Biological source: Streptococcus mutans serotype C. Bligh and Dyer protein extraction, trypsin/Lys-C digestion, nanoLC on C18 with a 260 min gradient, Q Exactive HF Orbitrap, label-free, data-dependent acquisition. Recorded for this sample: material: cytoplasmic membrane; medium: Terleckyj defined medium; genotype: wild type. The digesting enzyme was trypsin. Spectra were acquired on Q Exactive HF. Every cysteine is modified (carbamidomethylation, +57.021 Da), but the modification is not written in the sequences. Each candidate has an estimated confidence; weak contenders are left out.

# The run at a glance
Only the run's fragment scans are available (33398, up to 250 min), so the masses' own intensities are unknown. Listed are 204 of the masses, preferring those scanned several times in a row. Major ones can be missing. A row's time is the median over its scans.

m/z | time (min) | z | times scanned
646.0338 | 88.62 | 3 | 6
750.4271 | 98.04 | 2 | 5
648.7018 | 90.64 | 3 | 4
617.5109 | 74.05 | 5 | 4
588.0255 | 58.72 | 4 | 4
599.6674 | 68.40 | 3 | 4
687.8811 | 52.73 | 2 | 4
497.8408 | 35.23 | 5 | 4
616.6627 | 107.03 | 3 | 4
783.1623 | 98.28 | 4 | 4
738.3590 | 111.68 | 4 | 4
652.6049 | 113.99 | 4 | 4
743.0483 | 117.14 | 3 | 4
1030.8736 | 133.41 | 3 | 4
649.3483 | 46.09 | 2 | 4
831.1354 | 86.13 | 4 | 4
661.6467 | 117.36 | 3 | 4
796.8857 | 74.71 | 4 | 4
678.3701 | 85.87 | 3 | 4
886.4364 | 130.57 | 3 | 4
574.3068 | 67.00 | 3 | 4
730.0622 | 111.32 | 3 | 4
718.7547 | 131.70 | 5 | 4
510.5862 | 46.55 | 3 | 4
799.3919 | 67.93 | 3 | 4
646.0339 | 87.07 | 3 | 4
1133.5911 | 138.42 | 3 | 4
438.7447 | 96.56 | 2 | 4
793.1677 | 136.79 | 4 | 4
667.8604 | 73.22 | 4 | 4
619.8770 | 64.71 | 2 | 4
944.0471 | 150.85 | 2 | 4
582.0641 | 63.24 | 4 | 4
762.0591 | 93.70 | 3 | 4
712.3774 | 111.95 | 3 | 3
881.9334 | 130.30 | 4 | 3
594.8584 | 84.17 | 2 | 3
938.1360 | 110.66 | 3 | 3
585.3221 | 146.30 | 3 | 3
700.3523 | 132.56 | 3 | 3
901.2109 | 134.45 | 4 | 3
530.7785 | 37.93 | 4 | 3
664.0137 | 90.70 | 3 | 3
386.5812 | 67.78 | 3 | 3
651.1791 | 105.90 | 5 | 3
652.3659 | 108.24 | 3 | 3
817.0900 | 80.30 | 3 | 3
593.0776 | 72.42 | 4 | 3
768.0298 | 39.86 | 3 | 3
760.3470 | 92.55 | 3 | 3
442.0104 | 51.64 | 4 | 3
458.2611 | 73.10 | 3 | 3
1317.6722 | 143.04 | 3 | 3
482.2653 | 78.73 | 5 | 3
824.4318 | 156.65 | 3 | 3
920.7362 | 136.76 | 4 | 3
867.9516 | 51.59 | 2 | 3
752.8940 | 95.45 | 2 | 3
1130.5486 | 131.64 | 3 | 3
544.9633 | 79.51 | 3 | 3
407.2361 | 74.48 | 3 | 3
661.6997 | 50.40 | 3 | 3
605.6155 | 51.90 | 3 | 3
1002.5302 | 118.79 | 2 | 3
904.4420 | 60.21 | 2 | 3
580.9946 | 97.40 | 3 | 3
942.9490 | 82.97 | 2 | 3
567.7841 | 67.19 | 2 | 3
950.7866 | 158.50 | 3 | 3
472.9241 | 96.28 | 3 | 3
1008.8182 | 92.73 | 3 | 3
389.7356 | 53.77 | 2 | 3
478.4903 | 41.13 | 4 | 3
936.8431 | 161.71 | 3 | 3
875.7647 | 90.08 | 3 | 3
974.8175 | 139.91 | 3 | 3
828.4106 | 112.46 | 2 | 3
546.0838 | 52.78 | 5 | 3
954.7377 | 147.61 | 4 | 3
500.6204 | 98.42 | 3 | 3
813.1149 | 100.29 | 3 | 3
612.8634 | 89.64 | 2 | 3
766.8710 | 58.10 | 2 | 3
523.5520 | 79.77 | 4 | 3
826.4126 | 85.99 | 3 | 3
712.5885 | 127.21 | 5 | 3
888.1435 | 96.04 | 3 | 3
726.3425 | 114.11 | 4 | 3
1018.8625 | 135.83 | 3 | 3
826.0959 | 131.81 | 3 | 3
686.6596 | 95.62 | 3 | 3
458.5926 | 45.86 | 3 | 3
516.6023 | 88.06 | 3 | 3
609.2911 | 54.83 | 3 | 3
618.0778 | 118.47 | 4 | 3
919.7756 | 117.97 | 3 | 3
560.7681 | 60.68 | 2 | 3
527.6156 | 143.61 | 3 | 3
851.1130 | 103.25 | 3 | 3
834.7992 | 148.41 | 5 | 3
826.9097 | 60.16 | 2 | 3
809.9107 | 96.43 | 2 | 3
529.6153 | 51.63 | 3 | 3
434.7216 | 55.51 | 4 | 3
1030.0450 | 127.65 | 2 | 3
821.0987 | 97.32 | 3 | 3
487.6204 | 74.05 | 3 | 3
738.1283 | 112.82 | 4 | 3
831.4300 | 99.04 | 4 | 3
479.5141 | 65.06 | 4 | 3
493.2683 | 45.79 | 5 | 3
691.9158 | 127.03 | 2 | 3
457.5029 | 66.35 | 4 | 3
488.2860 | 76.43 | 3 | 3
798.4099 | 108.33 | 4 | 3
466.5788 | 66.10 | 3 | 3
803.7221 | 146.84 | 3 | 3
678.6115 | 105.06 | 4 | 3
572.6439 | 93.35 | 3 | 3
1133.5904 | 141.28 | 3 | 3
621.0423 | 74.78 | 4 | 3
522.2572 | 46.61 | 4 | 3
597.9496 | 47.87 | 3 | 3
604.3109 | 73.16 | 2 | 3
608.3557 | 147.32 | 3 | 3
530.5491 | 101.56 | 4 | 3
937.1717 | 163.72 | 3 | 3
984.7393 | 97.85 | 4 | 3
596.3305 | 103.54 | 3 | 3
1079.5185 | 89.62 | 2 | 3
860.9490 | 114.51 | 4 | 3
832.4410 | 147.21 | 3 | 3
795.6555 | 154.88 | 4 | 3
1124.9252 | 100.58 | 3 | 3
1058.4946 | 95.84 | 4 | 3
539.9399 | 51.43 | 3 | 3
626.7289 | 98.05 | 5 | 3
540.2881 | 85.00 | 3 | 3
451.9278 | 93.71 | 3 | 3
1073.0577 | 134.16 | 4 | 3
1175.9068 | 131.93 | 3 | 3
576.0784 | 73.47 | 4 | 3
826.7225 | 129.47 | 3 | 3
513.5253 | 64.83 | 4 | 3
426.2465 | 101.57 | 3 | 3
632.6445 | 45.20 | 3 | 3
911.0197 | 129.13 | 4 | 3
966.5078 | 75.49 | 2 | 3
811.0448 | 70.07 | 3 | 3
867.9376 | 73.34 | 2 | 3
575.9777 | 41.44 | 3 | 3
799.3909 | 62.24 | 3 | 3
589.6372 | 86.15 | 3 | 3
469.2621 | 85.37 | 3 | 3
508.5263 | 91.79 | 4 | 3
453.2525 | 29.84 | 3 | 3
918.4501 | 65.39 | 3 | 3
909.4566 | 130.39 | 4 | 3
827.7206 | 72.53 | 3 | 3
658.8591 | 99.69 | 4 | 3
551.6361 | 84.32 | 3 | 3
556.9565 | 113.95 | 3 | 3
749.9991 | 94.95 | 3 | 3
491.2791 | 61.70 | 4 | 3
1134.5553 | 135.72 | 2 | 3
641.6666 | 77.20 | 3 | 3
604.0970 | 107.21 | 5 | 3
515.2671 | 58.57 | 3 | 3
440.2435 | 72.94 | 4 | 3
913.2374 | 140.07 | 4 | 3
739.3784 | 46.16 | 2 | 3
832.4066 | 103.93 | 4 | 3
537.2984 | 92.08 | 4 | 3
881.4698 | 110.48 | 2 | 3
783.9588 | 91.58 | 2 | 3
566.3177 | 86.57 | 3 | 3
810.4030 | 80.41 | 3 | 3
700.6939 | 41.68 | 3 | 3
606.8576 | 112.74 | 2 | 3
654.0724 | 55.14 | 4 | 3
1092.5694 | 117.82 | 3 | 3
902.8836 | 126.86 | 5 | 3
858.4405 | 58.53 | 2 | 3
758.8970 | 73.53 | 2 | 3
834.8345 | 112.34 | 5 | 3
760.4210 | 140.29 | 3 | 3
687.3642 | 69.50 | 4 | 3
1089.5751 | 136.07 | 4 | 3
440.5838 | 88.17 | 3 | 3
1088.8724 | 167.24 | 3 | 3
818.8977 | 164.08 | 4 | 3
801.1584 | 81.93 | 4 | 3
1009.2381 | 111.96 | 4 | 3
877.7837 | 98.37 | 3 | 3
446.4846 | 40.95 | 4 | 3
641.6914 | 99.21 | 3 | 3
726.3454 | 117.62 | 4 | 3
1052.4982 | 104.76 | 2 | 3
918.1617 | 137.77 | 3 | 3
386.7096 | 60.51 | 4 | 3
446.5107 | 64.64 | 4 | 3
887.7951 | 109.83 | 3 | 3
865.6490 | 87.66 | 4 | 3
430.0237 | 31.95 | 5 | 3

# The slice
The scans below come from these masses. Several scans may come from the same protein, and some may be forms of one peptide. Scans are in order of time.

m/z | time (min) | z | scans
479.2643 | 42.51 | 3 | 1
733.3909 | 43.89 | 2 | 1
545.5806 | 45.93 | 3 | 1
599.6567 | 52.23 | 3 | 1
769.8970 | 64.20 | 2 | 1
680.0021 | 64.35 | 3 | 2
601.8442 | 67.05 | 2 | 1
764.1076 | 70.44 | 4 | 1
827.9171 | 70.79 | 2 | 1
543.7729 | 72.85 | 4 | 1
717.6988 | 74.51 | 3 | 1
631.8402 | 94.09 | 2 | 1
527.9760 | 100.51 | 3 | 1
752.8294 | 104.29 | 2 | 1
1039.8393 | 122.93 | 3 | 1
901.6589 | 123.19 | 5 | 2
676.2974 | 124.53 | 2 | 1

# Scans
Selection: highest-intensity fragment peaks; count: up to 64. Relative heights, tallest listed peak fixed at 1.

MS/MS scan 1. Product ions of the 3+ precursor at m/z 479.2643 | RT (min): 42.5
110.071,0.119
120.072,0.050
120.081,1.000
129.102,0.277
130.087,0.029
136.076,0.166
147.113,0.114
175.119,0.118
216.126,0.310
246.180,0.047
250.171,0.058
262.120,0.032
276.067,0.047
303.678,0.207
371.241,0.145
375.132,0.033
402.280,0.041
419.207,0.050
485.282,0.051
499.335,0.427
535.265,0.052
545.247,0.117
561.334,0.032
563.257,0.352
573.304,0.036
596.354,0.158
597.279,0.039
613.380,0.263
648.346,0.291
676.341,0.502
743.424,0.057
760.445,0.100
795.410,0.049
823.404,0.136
Possible identities: {"RFDGSLFNPVRK": "almost certain"}
From: Type-2 restriction enzyme (SMU_506, Q8DVI2)
Peak identities: {"147.113": "y1", "402.280": "y3", "499.335": "y4", "250.171": "y4^2", "613.380": "y5", "760.445": "y6", "419.207": "b3", "563.257": "b5", "676.341": "b6", "823.404": "b7", "129.102": "y1-H2O", "130.087": "y1-NH3", "596.354": "y5-NH3", "743.424": "y6-NH3", "545.247": "b5-H2O", "535.265": "a5", "648.346": "a6", "795.410": "a7", "262.120": "internal-FN", "120.081": "immonium F"}

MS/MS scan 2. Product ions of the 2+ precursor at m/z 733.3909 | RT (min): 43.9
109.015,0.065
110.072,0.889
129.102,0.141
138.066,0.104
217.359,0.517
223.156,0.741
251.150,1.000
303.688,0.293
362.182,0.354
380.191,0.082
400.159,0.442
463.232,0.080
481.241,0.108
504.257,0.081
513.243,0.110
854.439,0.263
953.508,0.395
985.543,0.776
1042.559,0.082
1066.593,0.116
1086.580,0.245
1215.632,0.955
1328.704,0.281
Possible identities: {"HLETPTGLLSGGQR": "highly likely"}
From: ABC transporter ATP-binding protein (IGS65_001430, A0AAX1K469)
Peak identities: {"504.257": "y5", "985.543": "y10", "1086.580": "y11", "1215.632": "y12", "1328.704": "y13", "251.150": "b2", "380.191": "b3", "481.241": "b4", "362.182": "b3-H2O", "463.232": "b4-H2O", "223.156": "a2", "110.072": "immonium H"}

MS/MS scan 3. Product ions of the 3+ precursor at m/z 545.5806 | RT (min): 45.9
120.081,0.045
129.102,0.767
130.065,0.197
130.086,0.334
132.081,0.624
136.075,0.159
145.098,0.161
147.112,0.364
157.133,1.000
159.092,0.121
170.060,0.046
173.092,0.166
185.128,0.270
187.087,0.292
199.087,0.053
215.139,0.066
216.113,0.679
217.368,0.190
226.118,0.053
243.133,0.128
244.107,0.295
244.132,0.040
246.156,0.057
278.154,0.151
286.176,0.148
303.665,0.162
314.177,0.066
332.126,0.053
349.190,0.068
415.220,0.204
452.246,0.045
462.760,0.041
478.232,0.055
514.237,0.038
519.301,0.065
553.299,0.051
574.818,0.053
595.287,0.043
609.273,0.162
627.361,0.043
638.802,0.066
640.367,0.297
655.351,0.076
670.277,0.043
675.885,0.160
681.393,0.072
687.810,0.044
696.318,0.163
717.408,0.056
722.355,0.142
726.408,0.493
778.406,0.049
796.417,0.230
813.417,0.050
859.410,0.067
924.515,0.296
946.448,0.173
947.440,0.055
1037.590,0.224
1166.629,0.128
Possible identities: {"GWDSDKSHLMEAMK": "almost certain"}
From: Type-2 restriction enzyme (SMU_506, Q8DVI2)
Peak identities: {"147.112": "y1", "278.154": "y2", "349.190": "y3", "478.232": "y4", "609.273": "y5", "722.355": "y6", "859.410": "y7", "946.448": "y8", "595.287": "y10^2", "638.802": "y11^2", "696.318": "y12^2", "244.107": "b2", "129.102": "y1-H2O", "130.086": "y1-NH3", "687.810": "y12-NH3^2", "216.113": "a2", "332.126": "internal-MEA", "159.092": "immonium W"}

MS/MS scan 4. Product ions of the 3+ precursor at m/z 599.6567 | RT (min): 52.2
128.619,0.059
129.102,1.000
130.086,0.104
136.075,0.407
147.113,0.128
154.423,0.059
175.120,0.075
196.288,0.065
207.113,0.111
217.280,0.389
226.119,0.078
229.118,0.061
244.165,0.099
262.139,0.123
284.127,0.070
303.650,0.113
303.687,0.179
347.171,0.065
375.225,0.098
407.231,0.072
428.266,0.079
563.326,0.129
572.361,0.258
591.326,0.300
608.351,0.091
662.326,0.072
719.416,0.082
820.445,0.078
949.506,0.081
Possible identities: {"RISAYKEEFQAVIDK": "almost certain"}
From: ABC transporter ATP-binding protein (IGS65_001430, A0AAX1K469)
Peak identities: {"147.113": "y1", "262.139": "y2", "375.225": "y3", "820.445": "y7", "949.506": "y8", "428.266": "b4", "591.326": "b5", "719.416": "b6", "662.326": "b11^2", "129.102": "y1-H2O", "130.086": "y1-NH3", "563.326": "a5", "347.171": "internal-FQA", "136.075": "immonium Y"}

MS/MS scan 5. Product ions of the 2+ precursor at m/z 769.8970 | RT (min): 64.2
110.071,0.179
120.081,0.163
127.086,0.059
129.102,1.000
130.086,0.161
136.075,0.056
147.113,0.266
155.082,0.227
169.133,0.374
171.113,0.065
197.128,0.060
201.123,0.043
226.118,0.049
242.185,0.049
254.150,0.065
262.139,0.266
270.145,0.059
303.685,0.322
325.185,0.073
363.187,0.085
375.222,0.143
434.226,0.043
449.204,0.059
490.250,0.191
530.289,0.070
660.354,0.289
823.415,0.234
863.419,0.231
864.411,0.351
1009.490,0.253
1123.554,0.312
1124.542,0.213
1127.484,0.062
Possible identities: {"SSIKNWYGIDLDK": "almost certain"}
From: Type-2 restriction enzyme (SMU_506, Q8DVI2)
Peak identities: {"147.113": "y1", "262.139": "y2", "375.222": "y3", "490.250": "y4", "660.354": "y6", "823.415": "y7", "1009.490": "y8", "1123.554": "y9", "530.289": "b5", "129.102": "y1-H2O", "130.086": "y1-NH3", "270.145": "b3-H2O", "449.204": "internal-YGID", "136.075": "immonium Y"}

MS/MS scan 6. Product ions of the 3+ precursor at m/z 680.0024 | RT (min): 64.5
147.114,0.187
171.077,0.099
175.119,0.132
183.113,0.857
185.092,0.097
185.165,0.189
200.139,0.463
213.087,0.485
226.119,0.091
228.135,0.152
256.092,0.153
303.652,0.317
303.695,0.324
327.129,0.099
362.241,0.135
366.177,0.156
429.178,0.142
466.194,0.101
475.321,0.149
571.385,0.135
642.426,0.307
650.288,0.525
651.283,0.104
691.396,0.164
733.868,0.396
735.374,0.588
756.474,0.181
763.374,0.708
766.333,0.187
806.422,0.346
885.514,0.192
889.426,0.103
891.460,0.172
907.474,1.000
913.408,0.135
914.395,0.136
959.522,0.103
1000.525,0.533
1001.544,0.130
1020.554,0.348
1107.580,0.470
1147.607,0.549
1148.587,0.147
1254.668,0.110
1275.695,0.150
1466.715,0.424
Possible identities: {"QVGDTAPDFSLTDTDLSKK": "almost certain"}
From: Thiol peroxidase (tpx, Q8DUK3)
Peak identities: {"147.114": "y1", "362.241": "y3", "475.321": "y4", "691.396": "y6", "806.422": "y7", "907.474": "y8", "1020.554": "y9", "1107.580": "y10", "1254.668": "y11", "1466.715": "y13", "733.868": "y13^2", "228.135": "b2", "766.333": "b8-H2O", "913.408": "b9-H2O", "914.395": "b9-NH3", "200.139": "a2"}

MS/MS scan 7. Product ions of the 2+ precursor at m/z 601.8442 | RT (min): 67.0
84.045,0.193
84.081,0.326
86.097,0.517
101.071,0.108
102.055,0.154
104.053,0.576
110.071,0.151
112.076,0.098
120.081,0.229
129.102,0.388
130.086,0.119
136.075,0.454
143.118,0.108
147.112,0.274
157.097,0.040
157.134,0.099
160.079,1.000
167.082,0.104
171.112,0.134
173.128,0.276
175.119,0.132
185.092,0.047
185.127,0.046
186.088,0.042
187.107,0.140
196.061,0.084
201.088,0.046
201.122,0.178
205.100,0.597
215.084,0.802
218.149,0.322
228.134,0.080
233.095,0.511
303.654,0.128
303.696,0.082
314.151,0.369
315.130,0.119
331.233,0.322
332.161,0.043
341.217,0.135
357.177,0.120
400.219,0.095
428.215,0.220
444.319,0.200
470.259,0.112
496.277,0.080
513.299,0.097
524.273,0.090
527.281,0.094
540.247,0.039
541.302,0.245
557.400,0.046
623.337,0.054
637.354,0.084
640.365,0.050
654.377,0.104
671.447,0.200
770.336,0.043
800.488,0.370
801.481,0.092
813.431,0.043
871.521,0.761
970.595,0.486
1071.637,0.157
Possible identities: {"MTVAENLLIAK": "almost certain"}
From: ABC transporter ATP-binding protein (IGS65_001430, A0AAX1K469)
Peak identities: {"147.112": "y1", "218.149": "y2", "331.233": "y3", "444.319": "y4", "557.400": "y5", "671.447": "y6", "800.488": "y7", "871.521": "y8", "970.595": "y9", "1071.637": "y10", "233.095": "b2", "332.161": "b3", "129.102": "y1-H2O", "130.086": "y1-NH3", "201.122": "y2-NH3", "215.084": "b2-H2O", "314.151": "b3-H2O", "205.100": "a2", "143.118": "internal-VA-CO", "157.134": "internal-IA-CO", "171.112": "internal-VA", "185.127": "internal-IA", "201.088": "internal-AE", "228.134": "internal-NL", "315.130": "internal-AEN", "341.217": "internal-NLL", "357.177": "internal-ENL", "428.215": "internal-AENL", "470.259": "internal-ENLL", "84.045": "immonium E-H2O", "84.081": "immonium K-NH3", "86.097": "immonium L/I", "102.055": "immonium E", "104.053": "immonium M"}

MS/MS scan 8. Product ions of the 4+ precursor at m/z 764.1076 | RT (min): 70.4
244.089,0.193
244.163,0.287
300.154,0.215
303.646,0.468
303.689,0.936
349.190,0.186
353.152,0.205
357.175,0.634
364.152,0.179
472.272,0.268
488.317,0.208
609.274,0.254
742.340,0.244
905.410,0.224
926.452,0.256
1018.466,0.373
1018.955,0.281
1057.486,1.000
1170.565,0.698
Possible identities: {"TNHEFIYITDGKGWDSDKSHLMEAMK": "about even"}
From: Type-2 restriction enzyme (SMU_506, Q8DVI2), if the peptide is right
Peak identities: {"349.190": "y3", "609.274": "y5", "1018.466": "y18^2", "353.152": "b3", "742.340": "b6", "905.410": "b7"}

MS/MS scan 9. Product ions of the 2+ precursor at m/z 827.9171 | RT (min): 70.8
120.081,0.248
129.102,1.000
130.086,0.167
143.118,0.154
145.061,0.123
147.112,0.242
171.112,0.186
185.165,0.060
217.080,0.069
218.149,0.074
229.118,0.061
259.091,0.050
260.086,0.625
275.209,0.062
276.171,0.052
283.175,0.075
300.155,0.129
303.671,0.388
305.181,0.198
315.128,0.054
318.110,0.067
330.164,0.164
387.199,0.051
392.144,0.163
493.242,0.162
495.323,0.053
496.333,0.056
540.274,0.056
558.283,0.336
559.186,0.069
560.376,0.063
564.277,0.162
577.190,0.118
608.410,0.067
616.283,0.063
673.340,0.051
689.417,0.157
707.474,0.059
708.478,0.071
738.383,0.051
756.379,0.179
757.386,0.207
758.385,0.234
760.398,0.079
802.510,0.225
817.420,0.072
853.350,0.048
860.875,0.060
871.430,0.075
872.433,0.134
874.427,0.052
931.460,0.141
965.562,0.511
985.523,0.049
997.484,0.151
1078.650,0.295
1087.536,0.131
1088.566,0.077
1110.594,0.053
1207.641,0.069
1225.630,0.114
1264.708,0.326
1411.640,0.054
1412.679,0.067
Possible identities: {"SGDMGELYLETALKK": "highly likely"}
From: Type-2 restriction enzyme (SMU_506, Q8DVI2)
Peak identities: {"147.112": "y1", "275.209": "y2", "560.376": "y5", "689.417": "y6", "802.510": "y7", "965.562": "y8", "1078.650": "y9", "1264.708": "y11", "145.061": "b2", "260.086": "b3", "577.190": "b6", "853.350": "b8", "129.102": "y1-H2O", "130.086": "y1-NH3", "559.186": "b6-H2O", "300.155": "internal-GEL", "318.110": "internal-MGE"}

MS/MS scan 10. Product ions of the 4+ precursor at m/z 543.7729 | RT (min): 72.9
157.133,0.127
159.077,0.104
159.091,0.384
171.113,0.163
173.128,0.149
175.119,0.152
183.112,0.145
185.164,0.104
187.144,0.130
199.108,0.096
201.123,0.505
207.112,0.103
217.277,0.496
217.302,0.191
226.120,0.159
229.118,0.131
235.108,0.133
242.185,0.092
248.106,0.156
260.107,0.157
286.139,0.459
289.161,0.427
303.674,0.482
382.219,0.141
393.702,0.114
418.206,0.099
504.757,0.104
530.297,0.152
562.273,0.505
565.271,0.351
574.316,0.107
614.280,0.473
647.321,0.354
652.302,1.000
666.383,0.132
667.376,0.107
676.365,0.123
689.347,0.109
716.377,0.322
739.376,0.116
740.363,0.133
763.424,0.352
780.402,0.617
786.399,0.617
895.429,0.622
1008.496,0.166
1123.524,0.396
Relative to scan 5, this peptide measures about 633.28 Da heavier. Recurring here: scan 5's b5. Shifted by that mass: scan 5's y1 to 780.402 (y6 here), y2 to 895.429 (y7 here), y3 to 1008.496 (y8 here), y4 to 1123.524 (y9 here).
Possible identities: {"SSIKNWYGIDLDKSFENR": "almost certain"}
From: Type-2 restriction enzyme (SMU_506, Q8DVI2)
Peak identities: {"175.119": "y1", "289.161": "y2", "418.206": "y3", "565.271": "y4", "652.302": "y5", "780.402": "y6", "895.429": "y7", "1008.496": "y8", "504.757": "y8^2", "1123.524": "y9", "562.273": "y9^2", "647.321": "y11^2", "530.297": "b5", "716.377": "b6", "171.113": "internal-GI", "173.128": "internal-SI-CO", "183.112": "internal-SI-H2O", "201.123": "internal-SI", "207.112": "internal-SF-CO", "229.118": "internal-ID", "235.108": "internal-SF", "242.185": "internal-IK", "286.139": "internal-GID", "159.091": "immonium W"}

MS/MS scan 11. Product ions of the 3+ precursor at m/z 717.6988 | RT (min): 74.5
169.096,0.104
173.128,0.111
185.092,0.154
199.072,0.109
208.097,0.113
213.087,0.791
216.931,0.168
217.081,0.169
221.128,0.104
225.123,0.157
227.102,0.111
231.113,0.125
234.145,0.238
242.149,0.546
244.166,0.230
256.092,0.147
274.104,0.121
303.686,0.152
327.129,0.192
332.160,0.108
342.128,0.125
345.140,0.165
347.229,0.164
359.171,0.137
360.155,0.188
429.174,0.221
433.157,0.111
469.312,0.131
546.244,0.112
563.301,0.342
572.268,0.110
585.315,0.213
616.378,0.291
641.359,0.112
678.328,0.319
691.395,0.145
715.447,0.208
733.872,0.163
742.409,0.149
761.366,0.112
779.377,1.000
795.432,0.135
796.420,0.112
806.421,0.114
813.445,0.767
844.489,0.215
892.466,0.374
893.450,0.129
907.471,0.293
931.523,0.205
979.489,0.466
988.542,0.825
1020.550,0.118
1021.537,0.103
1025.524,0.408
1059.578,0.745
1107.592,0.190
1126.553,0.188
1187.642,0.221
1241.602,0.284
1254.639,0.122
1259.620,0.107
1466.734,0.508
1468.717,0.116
Possible identities: {"KLQVGDTAPDFSLTDTDLSK": "almost certain"}
From: Thiol peroxidase (tpx, Q8DUK3)
Peak identities: {"234.145": "y2", "347.229": "y3", "563.301": "y5", "678.328": "y6", "779.377": "y7", "892.466": "y8", "979.489": "y9", "1126.553": "y10", "469.312": "b4", "641.359": "b6", "742.409": "b7", "813.445": "b8", "1025.524": "b10", "1259.620": "b12", "761.366": "y7-H2O", "795.432": "b8-H2O", "796.420": "b8-NH3", "256.092": "internal-GDT-H2O", "274.104": "internal-GDT", "345.140": "internal-GDTA", "360.155": "internal-PDF", "433.157": "internal-TDTD"}

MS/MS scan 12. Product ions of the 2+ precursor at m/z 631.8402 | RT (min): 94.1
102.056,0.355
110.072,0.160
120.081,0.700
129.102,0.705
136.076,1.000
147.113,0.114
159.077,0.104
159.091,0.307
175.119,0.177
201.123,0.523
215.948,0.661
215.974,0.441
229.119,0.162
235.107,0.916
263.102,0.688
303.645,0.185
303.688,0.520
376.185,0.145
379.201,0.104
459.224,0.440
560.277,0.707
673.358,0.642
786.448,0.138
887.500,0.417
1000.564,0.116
Possible identities: {"DFLTILGGNGAGK": "almost certain"}
From: ABC transporter ATP-binding protein (IGS65_001430, A0AAX1K469)
Peak identities: {"147.113": "y1", "560.277": "y7", "673.358": "y8", "786.448": "y9", "887.500": "y10", "1000.564": "y11", "263.102": "b2", "376.185": "b3", "129.102": "y1-H2O", "459.224": "b4-H2O", "235.107": "a2", "120.081": "immonium F"}

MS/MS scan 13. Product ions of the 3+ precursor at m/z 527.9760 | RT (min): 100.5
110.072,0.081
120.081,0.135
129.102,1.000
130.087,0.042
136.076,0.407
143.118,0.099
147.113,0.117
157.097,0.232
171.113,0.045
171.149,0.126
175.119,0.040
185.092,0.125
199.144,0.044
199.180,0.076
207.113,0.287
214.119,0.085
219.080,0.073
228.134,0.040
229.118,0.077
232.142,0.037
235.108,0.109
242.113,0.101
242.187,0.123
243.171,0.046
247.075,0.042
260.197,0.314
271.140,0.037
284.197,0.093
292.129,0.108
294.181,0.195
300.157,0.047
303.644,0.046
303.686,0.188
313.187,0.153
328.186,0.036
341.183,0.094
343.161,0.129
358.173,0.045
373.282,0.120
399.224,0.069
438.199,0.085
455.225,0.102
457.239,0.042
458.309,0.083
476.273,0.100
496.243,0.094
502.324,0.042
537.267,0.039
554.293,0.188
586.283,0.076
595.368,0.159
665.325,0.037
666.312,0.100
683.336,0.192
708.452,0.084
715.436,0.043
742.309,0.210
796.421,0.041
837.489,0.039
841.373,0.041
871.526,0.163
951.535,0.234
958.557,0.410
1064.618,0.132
Possible identities: {"AYGLLINELHLLGR": "almost certain"}
From: Thiol peroxidase (tpx, Q8DUK3)
Peak identities: {"175.119": "y1", "232.142": "y2", "458.309": "y4", "595.368": "y5", "708.452": "y6", "837.489": "y7", "951.535": "y8", "476.273": "y8^2", "1064.618": "y9", "235.108": "b2", "292.129": "b3", "554.293": "b10-NH3^2", "207.113": "a2", "284.197": "internal-GLL", "110.072": "immonium H", "136.076": "immonium Y"}

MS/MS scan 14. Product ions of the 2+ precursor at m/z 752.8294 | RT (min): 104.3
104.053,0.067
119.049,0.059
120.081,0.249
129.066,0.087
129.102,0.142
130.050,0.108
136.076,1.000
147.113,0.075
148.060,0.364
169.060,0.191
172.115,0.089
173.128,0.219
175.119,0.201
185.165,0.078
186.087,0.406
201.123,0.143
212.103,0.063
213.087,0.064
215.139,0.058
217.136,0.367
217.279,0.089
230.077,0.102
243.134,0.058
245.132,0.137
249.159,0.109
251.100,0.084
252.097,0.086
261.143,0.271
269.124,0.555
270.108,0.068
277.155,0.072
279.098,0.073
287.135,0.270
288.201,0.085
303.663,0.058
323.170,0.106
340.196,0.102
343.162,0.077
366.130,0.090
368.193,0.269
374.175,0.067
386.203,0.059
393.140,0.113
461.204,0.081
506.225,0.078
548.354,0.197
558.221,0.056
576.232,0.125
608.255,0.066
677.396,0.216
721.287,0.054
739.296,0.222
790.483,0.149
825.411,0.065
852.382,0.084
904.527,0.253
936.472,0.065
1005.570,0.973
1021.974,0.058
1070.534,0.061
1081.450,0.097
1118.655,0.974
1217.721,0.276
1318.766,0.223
Possible identities: {"MIESDYLNDYLE": "almost certain"}
From: Type-2 restriction enzyme (SMU_506, Q8DVI2)
Peak identities: {"148.060": "y1", "261.143": "y2", "245.132": "b2", "374.175": "b3", "461.204": "b4", "576.232": "b5", "739.296": "b6", "852.382": "b7", "1081.450": "b9", "130.050": "y1-H2O", "243.134": "y2-H2O", "558.221": "b5-H2O", "721.287": "b6-H2O", "217.136": "a2", "343.162": "internal-LND", "366.130": "internal-SDY", "393.140": "internal-NDY", "506.225": "internal-DYLN", "104.053": "immonium M", "136.076": "immonium Y"}
Probably mixed in: GQTVITNIEFILR (2+), giving y1 175.119, b2 186.087, b3 287.135, y2 288.201, b4 386.203, y4 548.354, y5 677.396, y6 790.483, y7 904.527, y8 1005.570, y9 1118.655, y10 1217.721, y11 1318.766

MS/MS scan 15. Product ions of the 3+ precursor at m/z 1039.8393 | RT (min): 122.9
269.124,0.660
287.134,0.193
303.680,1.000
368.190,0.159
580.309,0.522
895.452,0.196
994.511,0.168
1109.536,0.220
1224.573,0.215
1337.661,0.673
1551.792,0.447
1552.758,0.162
Possible identities: {"NATVQVNNGFDDYKTILDDVSLDIYER": "highly likely"}
From: ABC transporter ATP-binding protein (IGS65_001430, A0AAX1K469)
Peak identities: {"580.309": "y4", "895.452": "y7", "994.511": "y8", "1109.536": "y9", "1224.573": "y10", "1337.661": "y11", "1551.792": "y13", "287.134": "b3", "269.124": "b3-H2O", "368.190": "b4-H2O"}

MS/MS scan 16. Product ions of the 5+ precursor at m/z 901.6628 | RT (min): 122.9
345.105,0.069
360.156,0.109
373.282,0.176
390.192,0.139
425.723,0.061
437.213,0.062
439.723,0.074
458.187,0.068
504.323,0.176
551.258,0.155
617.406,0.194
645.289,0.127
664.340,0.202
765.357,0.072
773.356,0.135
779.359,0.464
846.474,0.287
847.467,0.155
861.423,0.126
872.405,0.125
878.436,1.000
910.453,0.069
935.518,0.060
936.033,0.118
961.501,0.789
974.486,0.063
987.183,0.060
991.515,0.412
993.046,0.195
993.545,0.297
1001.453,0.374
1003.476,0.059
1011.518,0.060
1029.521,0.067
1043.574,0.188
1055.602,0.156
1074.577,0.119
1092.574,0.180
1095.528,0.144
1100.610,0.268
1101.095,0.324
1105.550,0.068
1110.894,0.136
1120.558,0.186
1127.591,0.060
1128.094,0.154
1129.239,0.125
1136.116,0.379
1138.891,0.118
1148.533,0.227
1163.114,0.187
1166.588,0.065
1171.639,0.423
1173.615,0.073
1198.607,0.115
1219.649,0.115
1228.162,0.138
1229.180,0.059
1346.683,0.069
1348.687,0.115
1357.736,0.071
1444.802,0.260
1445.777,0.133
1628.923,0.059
Possible identities: unidentified

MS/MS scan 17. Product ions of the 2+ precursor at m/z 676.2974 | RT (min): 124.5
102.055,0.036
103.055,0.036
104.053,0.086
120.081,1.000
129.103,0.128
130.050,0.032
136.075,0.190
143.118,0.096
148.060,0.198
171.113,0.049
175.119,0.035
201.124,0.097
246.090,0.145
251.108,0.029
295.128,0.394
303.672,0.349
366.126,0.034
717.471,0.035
Possible identities: {"MNISDYYGLFE": "highly likely"}
From: ABC transporter ATP-binding protein (IGS65_001430, A0AAX1K469)
Peak identities: {"148.060": "y1", "295.128": "y2", "246.090": "b2", "130.050": "y1-H2O", "143.118": "internal-GL-CO", "171.113": "internal-GL", "201.124": "internal-IS", "102.055": "immonium E", "104.053": "immonium M", "120.081": "immonium F", "136.075": "immonium Y"}

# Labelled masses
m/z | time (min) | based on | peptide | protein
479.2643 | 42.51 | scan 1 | RFDGSLFNPVRK | Type-2 restriction enzyme (Q8DVI2)
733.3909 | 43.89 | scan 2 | HLETPTGLLSGGQR | ABC transporter ATP-binding protein (A0AAX1K469)
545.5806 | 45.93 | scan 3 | GWDSDKSHLMEAMK | Type-2 restriction enzyme (Q8DVI2)
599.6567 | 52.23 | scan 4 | RISAYKEEFQAVIDK | ABC transporter ATP-binding protein (A0AAX1K469)
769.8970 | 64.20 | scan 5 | SSIKNWYGIDLDK | Type-2 restriction enzyme (Q8DVI2)
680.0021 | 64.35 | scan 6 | QVGDTAPDFSLTDTDLSKK | tpx
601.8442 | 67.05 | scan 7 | MTVAENLLIAK | ABC transporter ATP-binding protein (A0AAX1K469)
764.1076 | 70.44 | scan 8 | TNHEFIYITDGKGWDSDKSHLMEAMK (uncertain) | Type-2 restriction enzyme (Q8DVI2), if the peptide is right
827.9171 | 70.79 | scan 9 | SGDMGELYLETALKK | Type-2 restriction enzyme (Q8DVI2)
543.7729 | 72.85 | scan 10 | SSIKNWYGIDLDKSFENR | Type-2 restriction enzyme (Q8DVI2)
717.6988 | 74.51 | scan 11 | KLQVGDTAPDFSLTDTDLSK | tpx
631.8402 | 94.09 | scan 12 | DFLTILGGNGAGK | ABC transporter ATP-binding protein (A0AAX1K469)
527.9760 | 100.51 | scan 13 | AYGLLINELHLLGR | tpx
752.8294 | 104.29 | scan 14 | MIESDYLNDYLE | Type-2 restriction enzyme (Q8DVI2)
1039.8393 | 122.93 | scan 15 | NATVQVNNGFDDYKTILDDVSLDIYER | ABC transporter ATP-binding protein (A0AAX1K469)
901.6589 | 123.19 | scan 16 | unknown | -
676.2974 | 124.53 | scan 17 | MNISDYYGLFE | ABC transporter ATP-binding protein (A0AAX1K469)

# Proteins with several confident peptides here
- Scans 1, 3, 5, 9, 10 and 14: 6 peptides of Type-2 restriction enzyme (SMU_506, Q8DVI2). These scans cover residues 173-187, 203-232, 278-291 and 301-312 of its 312 residues. Scan 8 may belong here too.
- Scans 2, 4, 7, 12, 15 and 17: 6 peptides of ABC transporter ATP-binding protein (IGS65_001430, A0AAX1K469). These scans cover residues 9-48, 100-110, 122-136, 144-157 and 242-252 of its 252 residues.
- Scans 6, 11 and 13: 3 peptides of Thiol peroxidase (tpx, Q8DUK3). These scans cover residues 15-35 and 114-127 of its 161 residues.